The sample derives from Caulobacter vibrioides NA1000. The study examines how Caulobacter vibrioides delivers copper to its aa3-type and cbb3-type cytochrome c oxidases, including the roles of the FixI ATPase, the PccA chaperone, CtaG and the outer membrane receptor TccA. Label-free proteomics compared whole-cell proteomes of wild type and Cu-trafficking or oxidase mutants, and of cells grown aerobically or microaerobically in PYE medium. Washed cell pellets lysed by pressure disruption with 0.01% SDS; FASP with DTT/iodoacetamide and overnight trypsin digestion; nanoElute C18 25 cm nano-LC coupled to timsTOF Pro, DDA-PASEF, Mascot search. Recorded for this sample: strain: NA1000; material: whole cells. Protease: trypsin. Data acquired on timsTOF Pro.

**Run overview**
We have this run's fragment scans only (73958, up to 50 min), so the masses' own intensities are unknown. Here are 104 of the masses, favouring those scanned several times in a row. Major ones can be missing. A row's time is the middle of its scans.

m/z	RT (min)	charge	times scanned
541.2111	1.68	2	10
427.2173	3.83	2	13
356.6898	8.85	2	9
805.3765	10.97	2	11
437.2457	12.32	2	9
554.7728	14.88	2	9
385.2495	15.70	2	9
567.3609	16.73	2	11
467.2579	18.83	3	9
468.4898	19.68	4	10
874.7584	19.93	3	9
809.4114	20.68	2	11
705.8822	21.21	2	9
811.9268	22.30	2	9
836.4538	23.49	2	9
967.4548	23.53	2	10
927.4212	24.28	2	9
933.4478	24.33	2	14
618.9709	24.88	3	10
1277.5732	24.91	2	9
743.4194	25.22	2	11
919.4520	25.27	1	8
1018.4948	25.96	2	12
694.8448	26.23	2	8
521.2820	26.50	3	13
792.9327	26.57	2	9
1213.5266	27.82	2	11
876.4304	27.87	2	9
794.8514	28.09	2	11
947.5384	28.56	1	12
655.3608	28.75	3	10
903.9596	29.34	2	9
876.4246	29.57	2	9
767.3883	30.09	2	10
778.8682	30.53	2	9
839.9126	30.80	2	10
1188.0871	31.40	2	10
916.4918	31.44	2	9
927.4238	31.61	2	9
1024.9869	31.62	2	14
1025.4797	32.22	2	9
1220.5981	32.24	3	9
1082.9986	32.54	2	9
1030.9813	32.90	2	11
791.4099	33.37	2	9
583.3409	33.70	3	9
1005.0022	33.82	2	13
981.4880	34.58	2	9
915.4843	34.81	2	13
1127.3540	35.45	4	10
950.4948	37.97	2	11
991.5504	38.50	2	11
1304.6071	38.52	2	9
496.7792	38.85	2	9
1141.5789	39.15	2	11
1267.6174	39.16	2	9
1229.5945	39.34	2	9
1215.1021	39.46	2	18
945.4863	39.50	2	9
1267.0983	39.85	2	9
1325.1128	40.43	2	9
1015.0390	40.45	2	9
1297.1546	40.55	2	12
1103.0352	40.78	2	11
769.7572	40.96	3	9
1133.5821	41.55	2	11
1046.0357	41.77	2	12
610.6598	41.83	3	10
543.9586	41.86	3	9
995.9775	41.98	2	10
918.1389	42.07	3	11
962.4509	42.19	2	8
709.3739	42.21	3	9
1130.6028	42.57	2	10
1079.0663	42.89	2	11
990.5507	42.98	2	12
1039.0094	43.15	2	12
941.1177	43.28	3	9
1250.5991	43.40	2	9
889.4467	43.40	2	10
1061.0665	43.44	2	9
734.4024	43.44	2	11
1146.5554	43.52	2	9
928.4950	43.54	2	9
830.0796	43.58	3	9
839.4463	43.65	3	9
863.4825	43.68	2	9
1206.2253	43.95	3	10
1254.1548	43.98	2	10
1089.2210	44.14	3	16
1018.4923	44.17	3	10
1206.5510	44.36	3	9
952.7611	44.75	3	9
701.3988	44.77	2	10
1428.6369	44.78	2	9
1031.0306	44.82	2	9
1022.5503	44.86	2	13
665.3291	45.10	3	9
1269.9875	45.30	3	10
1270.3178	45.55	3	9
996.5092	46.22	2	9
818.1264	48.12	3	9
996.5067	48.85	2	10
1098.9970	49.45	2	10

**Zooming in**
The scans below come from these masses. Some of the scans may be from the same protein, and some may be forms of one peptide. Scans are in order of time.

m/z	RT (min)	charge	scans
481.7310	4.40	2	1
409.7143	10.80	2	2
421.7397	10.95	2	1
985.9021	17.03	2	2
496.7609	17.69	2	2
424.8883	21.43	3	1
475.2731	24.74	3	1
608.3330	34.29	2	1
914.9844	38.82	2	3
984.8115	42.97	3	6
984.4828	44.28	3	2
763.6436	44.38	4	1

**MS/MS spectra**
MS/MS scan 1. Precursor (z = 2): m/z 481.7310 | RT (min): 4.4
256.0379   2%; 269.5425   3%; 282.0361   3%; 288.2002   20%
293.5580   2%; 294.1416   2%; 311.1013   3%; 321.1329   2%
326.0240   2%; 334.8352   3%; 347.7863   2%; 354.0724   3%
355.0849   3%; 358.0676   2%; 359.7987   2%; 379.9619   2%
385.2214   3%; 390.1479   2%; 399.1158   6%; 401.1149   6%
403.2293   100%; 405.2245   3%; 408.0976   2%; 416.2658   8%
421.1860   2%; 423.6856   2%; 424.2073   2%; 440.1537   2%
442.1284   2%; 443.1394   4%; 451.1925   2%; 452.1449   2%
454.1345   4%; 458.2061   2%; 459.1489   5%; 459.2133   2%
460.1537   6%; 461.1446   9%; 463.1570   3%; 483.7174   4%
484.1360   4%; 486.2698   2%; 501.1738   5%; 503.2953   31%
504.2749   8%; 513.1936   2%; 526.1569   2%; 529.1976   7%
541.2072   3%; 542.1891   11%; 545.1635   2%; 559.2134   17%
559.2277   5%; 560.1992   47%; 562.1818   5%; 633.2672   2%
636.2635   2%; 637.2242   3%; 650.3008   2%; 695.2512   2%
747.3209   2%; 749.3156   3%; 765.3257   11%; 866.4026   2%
Call: not identified

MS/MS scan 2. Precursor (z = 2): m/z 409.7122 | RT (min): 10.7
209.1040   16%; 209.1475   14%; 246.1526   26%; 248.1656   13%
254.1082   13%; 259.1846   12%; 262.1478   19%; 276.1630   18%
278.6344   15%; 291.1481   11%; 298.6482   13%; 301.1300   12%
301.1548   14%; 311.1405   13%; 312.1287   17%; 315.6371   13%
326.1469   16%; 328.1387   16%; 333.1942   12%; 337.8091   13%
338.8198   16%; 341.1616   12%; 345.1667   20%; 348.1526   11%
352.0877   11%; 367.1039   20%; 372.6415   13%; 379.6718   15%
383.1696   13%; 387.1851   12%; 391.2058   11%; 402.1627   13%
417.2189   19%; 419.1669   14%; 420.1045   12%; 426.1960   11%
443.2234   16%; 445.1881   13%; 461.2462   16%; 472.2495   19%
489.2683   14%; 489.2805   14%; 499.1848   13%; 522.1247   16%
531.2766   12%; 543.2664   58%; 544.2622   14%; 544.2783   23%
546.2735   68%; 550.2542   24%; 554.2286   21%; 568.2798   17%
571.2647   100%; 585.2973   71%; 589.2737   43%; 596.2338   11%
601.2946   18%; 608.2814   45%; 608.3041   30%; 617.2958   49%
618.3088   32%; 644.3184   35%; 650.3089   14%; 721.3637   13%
Call: unassigned

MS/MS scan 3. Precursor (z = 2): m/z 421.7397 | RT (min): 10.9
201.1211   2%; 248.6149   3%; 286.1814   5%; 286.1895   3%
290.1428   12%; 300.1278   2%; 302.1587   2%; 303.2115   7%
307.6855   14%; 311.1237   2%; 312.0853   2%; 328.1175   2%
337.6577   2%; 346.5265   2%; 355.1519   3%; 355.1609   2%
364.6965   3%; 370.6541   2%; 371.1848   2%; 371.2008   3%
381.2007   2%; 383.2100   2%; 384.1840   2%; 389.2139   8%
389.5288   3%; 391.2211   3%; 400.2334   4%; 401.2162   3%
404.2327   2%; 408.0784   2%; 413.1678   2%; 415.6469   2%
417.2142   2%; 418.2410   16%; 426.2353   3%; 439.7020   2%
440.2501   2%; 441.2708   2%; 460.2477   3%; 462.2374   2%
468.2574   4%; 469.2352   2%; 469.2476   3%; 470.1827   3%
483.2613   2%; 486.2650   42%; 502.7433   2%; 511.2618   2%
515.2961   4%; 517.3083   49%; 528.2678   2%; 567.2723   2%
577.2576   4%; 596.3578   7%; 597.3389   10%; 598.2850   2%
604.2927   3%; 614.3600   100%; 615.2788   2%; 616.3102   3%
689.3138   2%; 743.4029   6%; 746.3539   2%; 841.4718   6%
Call: VEPVDRK (prob. 99%)
What each peak is: 303.2115 = y2 +RK, 418.2410 = y3 +D, 517.3083 = y4 +V, 614.3600 = y5 +P, 307.6855 = y5^2, 743.4029 = y6 +E, 286.1895 = y2-17, 400.2334 = y3-18, 401.2162 = y3-17, 596.3578 = y5-18, 597.3389 = y5-17, 201.1211 = a2, 371.2008 = internal VDR, 468.2574 = internal PVDR

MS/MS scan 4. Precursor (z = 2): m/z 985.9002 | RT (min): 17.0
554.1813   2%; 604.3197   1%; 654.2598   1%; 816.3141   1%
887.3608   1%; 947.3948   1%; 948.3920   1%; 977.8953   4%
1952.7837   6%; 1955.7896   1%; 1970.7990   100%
Call: DHDDAVYAHPDEDETNK (prob. 90%)
What each peak is: 947.3948 = y8, 554.1813 = b5, 816.3141 = b7 +VY, 887.3608 = b8 +A, 1970.7990 = p, 948.3920 = y8 13C

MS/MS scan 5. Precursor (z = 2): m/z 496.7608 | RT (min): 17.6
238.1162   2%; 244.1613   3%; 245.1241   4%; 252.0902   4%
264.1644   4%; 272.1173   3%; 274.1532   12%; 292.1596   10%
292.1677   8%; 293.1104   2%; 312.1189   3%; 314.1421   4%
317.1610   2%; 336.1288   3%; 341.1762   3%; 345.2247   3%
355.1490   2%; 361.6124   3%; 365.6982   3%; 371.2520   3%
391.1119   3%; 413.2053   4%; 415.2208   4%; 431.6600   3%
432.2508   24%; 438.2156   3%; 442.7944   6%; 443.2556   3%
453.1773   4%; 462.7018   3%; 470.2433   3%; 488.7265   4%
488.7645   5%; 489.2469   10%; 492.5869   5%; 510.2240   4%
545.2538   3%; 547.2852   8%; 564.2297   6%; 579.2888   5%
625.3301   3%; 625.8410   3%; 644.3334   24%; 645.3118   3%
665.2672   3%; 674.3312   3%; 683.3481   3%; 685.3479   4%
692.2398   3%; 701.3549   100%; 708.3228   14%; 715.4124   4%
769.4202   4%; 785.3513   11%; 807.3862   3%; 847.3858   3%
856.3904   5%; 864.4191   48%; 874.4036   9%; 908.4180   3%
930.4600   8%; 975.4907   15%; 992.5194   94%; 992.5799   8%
Call: KYGPDSIGR (prob. 99%)
What each peak is: 345.2247 = y3 +IGR, 432.2508 = y4 +S, 547.2852 = y5 +D, 644.3334 = y6 +P, 701.3549 = y7 +G, 864.4191 = y8 +Y, 292.1677 = b2 +KY, 683.3481 = y7-18, 847.3858 = y8-17, 274.1532 = b2-18, 992.5194 = p, 413.2053 = internal PDSI

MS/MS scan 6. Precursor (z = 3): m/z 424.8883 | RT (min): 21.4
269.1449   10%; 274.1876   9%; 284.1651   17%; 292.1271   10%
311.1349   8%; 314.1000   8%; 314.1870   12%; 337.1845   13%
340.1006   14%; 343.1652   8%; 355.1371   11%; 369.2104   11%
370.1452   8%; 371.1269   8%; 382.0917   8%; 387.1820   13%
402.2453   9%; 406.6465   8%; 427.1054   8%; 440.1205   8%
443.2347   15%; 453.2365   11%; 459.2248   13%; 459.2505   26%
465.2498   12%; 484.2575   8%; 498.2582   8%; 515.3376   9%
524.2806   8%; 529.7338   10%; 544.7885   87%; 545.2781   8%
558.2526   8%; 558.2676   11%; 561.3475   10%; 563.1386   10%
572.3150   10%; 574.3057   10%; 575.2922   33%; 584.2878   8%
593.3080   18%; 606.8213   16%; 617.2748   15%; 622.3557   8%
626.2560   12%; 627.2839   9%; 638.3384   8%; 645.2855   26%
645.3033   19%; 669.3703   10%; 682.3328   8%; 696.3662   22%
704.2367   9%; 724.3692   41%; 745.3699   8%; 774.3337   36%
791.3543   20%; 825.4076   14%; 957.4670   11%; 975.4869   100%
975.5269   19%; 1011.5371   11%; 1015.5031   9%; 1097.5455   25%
Call: SPLAIESDERR (prob. 99%)
What each peak is: 575.2922 = y4, 791.3543 = y6 +ES, 975.4869 = y8 +AI, 544.7885 = y9^2 +L, 593.3080 = y10^2 +P, 369.2104 = b4, 443.2347 = y3-17, 558.2676 = y4-17, 645.3033 = y5-17, 774.3337 = y6-17, 387.1820 = y6-18^2, 957.4670 = y8-18

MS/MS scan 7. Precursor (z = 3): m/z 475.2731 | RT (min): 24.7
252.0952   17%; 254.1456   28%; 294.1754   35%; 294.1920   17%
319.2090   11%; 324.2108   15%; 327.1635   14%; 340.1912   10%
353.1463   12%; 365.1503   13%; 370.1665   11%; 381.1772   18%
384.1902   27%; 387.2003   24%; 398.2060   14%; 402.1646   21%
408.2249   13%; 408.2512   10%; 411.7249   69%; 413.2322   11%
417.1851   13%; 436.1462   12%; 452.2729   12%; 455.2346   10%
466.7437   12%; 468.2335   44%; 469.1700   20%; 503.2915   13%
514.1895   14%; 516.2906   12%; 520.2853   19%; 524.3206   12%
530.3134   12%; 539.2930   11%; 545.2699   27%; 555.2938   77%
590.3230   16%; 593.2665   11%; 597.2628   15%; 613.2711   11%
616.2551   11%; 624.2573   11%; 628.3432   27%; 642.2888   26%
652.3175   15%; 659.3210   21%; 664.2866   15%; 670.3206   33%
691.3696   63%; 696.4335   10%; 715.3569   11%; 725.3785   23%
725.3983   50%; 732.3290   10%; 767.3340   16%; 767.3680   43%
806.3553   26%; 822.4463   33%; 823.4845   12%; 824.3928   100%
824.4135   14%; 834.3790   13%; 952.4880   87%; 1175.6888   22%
Call: TFKPKPPAGLPDR (prob. 90%)
What each peak is: 387.2003 = y3 +PDR, 628.3432 = y6 +AGL, 725.3983 = y7 +P, 822.4463 = y8 +P, 411.7249 = y8^2, 1175.6888 = y11 +KPK, 370.1665 = y3-17, 539.2930 = y5-18

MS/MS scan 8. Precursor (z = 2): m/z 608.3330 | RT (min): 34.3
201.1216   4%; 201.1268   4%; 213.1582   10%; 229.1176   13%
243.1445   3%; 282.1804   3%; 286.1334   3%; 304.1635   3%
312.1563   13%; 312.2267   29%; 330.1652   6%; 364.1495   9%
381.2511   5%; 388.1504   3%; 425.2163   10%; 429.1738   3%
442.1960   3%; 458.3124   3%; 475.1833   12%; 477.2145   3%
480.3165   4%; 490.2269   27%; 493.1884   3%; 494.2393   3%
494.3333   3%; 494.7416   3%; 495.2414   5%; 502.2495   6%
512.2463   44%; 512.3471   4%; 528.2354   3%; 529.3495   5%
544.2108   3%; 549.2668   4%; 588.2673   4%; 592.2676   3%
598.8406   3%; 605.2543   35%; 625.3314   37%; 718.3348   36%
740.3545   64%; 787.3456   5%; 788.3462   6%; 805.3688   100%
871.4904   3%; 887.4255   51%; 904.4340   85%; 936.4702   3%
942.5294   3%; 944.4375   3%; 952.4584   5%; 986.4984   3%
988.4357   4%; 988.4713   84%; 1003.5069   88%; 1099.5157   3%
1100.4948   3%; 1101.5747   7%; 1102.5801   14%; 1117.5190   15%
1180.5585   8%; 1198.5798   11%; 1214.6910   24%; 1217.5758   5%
Call: LVVVSLDGEER (prob. 99%)
What each peak is: 304.1635 = y2 +ER, 490.2269 = y4 +GE, 605.2543 = y5 +D, 718.3348 = y6 +L, 805.3688 = y7 +S, 904.4340 = y8 +V, 1003.5069 = y9 +V, 502.2495 = y9^2, 1102.5801 = y10 +V, 213.1582 = b2 +LV, 312.2267 = b3 +V, 787.3456 = y7-18, 788.3462 = y7-17, 887.4255 = y8-17, 986.4984 = y9-17, 480.3165 = b5-18, 201.1216 = internal SL, 229.1176 = internal LD

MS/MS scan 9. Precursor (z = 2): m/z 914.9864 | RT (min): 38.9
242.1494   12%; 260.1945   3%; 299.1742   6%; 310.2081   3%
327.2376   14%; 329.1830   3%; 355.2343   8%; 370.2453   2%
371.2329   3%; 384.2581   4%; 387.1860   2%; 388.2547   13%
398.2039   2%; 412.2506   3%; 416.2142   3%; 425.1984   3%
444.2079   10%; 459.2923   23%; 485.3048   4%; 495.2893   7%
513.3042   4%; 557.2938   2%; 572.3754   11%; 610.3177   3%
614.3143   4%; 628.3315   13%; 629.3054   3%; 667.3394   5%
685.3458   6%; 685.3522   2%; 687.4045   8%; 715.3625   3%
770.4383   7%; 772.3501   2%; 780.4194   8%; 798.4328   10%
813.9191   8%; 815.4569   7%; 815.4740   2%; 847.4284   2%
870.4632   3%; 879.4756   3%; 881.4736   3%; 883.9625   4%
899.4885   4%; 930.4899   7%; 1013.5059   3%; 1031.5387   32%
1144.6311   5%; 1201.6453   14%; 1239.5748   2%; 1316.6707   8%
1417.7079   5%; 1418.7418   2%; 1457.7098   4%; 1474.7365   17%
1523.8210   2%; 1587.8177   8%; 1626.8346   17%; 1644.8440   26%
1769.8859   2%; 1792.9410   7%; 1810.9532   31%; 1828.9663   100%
Call: ALGLGTDGLTDQDIAQIK (prob. 99%)
What each peak is: 260.1945 = y2 +IK, 388.2547 = y3 +Q, 459.2923 = y4 +A, 572.3754 = y5 +I, 687.4045 = y6 +D, 815.4569 = y7 +Q, 930.4899 = y8 +D, 1031.5387 = y9 +T, 1144.6311 = y10 +L, 1201.6453 = y11 +G, 1316.6707 = y12 +D, 1417.7079 = y13 +T, 1474.7365 = y14 +G, 1587.8177 = y15 +L, 1644.8440 = y16 +G, 879.4756 = y17^2 +L, 242.1494 = b3 +ALG, 355.2343 = b4 +L, 412.2506 = b5 +G, 513.3042 = b6 +T, 628.3315 = b7 +D, 685.3522 = b8 +G, 798.4328 = b9 +L, 899.4885 = b10 +T, 370.2453 = y3-18, 371.2329 = y3-17, 1457.7098 = y14-17, 1626.8346 = y16-18, 813.9191 = y16-18^2, 870.4632 = y17-18^2, 495.2893 = b6-18, 610.3177 = b7-18, 667.3394 = b8-18, 780.4194 = b9-18, 881.4736 = b10-18, 1239.5748 = b13-18, 327.2376 = a4, 384.2581 = a5, 485.3048 = a6, 770.4383 = a9, 1828.9663 = p, 329.1830 = internal GLGT, 387.1860 = internal LGTD

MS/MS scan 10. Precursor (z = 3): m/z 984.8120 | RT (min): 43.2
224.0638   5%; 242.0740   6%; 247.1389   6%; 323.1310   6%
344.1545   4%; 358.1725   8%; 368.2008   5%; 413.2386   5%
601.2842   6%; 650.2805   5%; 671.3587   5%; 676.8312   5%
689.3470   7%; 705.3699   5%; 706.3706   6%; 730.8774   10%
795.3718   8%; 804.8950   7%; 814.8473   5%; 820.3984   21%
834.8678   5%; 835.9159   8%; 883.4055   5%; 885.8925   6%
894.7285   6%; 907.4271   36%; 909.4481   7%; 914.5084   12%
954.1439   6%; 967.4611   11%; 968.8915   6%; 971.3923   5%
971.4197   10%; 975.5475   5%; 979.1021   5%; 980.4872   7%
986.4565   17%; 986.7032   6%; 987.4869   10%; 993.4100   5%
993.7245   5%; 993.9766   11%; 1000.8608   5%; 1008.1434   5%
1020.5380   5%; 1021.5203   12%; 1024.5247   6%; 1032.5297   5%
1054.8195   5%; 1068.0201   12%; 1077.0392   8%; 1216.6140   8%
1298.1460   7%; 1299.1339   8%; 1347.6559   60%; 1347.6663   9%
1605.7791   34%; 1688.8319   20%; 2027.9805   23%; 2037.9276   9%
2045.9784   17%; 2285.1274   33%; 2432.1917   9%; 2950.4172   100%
Call: GNSVYFPDRVEPMLPETLSN(+0.98)GLC(+57.02)SLR (prob. 90%)
What each peak is: 705.3699 = y6, 820.3984 = y7 +N(+0.98), 907.4271 = y8 +S, 1347.6559 = y12, 730.8774 = y13^2 +L, 1688.8319 = y15 +PM, 909.4481 = y16^2 +E, 2285.1274 = y20, 2432.1917 = y21 +F, 1216.6140 = y21^2, 1298.1460 = y22^2 +Y, 1347.6663 = y23^2 +V, 358.1725 = b4, 1605.7791 = b14, 2045.9784 = b18, 835.9159 = y15-18^2, 242.0740 = b3-17, 2027.9805 = b18-18

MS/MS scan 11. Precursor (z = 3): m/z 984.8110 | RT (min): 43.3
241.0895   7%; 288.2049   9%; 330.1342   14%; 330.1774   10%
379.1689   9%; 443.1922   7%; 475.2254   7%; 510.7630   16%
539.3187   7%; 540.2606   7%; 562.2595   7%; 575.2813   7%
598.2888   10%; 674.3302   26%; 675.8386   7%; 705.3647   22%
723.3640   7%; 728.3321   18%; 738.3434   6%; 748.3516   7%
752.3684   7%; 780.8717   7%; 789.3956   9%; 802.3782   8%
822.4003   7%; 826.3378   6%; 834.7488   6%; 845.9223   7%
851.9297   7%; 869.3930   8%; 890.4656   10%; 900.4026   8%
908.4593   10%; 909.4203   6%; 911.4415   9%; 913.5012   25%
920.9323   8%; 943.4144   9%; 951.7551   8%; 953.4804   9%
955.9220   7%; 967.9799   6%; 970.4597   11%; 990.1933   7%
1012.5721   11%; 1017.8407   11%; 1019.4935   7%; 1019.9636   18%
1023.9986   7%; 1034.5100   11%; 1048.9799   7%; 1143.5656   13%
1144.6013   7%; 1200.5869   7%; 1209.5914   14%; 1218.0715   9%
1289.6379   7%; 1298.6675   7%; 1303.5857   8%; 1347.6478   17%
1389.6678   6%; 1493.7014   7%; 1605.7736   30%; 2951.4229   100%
Call: GNSVYFPDRVEPMLPETLSN(+0.98)GLC(+57.02)SLR (prob. 40%)
What each peak is: 288.2049 = y2 +LR, 705.3647 = y6, 510.7630 = y9^2 +LSN(+0.98), 1347.6478 = y12 +PET, 674.3302 = y12^2, 1605.7736 = b14, 851.9297 = b15^2 +P, 1209.5914 = b22^2, 1389.6678 = b25^2 +C(+57.02)SL, 802.3782 = y7-18, 1289.6379 = y22-17^2, 241.0895 = b3-18, 738.3434 = b13-17^2, 1200.5869 = b22-18^2

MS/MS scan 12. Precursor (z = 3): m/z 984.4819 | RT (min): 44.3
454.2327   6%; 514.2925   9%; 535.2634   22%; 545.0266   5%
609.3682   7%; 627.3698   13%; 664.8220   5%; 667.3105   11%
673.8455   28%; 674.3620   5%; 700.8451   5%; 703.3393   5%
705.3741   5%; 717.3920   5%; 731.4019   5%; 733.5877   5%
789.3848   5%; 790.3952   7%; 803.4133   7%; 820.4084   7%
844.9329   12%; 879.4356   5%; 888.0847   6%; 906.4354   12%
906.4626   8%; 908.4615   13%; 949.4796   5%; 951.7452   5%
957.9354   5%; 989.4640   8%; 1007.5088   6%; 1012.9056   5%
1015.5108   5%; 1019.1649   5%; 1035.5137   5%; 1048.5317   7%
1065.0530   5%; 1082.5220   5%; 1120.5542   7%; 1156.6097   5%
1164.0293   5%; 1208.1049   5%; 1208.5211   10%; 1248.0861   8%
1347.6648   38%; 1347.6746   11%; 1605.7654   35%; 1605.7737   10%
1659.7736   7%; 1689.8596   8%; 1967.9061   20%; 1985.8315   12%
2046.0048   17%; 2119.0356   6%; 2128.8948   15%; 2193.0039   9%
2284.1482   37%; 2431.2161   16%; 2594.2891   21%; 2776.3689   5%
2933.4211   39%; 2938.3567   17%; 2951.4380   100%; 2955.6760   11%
Compared with scan 10, this peptide measures about 0.99 Da lighter. Recurring here: scan 10's b14, b18 and y6. Moved by the same mass: scan 10's y20 to 2284.1482, y21 to 2431.2161.
Call: GNSVYFPDRVEPMLPETLSNGLC(+57.02)SLR (prob. 90%)
What each peak is: 535.2634 = y4, 705.3741 = y6 +GL, 673.8455 = y12^2, 2284.1482 = y20, 2431.2161 = y21 +F, 2594.2891 = y22 +Y, 1605.7737 = b14, 2046.0048 = b18, 949.4796 = y17-18^2, 2951.4380 = p

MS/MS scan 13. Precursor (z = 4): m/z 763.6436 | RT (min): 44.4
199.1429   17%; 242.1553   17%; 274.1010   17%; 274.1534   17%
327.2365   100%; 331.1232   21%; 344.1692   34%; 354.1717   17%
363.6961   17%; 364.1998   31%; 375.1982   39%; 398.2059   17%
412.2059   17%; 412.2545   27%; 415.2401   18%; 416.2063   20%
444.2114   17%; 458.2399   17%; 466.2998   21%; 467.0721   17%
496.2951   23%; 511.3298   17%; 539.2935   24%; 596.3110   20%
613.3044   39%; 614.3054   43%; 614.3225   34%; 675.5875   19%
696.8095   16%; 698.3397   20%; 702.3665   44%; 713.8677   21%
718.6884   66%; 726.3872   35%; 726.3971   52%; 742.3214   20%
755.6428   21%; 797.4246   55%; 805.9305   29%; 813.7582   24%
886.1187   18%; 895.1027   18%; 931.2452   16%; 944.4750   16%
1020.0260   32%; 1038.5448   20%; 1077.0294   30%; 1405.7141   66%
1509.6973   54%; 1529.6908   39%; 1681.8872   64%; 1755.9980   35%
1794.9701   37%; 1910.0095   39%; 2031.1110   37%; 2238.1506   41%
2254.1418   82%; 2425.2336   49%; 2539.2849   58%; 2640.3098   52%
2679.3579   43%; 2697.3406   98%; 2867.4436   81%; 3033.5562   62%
Against scan 9, this peptide measures about 1222.59 Da heavier. Recurring here: that scan's b5. Shifted by that mass: scan 9's y4 to 1681.8872 (y15 here), y5 to 1794.9701 (y16 here), y6 to 1910.0095 (y17 here), y9 to 2254.1418 (y20 here), y12 to 2539.2849 (y23 here).
Call: ALGLGTDGLTDQDIAQIKDTAEVITHAER (prob. 99%)
What each peak is: 375.1982 = y3 +AER, 613.3044 = y5 +TH, 726.3872 = y6 +I, 363.6961 = y6^2, 805.9305 = y14^2, 1681.8872 = y15 +A, 1794.9701 = y16 +I, 1910.0095 = y17 +D, 1077.0294 = y19^2 +DQ, 2254.1418 = y20 +T, 2539.2849 = y23 +DGL, 2640.3098 = y24 +T, 2697.3406 = y25 +G, 1405.7141 = y26^2 +L, 2867.4436 = y27 +G, 412.2545 = b5, 797.4246 = y14-17^2, 2679.3579 = y25-18, 274.1010 = internal GTD, 331.1232 = internal GTDG

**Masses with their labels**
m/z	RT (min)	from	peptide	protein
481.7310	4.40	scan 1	unassigned	-
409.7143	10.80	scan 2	unassigned	-
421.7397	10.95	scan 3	VEPVDRK	rnr
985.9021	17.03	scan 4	DHDDAVYAHPDEDETNK	rnr
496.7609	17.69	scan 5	KYGPDSIGR	CC_0952
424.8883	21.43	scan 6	SPLAIESDERR	rnr
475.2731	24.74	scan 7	TFKPKPPAGLPDR	rnr
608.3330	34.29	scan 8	LVVVSLDGEER	CC_0952
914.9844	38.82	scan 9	ALGLGTDGLTDQDIAQIK	rnr
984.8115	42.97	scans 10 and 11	GNSVYFPDRVEPMLPETLSN(+0.98)GLC(+57.02)SLR	rnr
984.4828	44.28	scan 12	GNSVYFPDRVEPMLPETLSNGLC(+57.02)SLR	rnr
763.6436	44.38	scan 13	ALGLGTDGLTDQDIAQIKDTAEVITHAER	rnr

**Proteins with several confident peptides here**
- Scans 3, 4, 6, 7, 9, 10, 12 and 13: 7 peptides of Ribonuclease R (rnr, A0A0H3CAS2). These scans cover residues 9-21, 171-177, 280-296, 326-351, 430-440 and 589-617 of its 760 residues. Scan 11 may belong here too.
- Scans 5 and 8: 2 peptides of Uncharacterized protein CC_0952 (CC_0952, Q45979). These scans cover residues 29-37 and 61-71 of its 106 residues.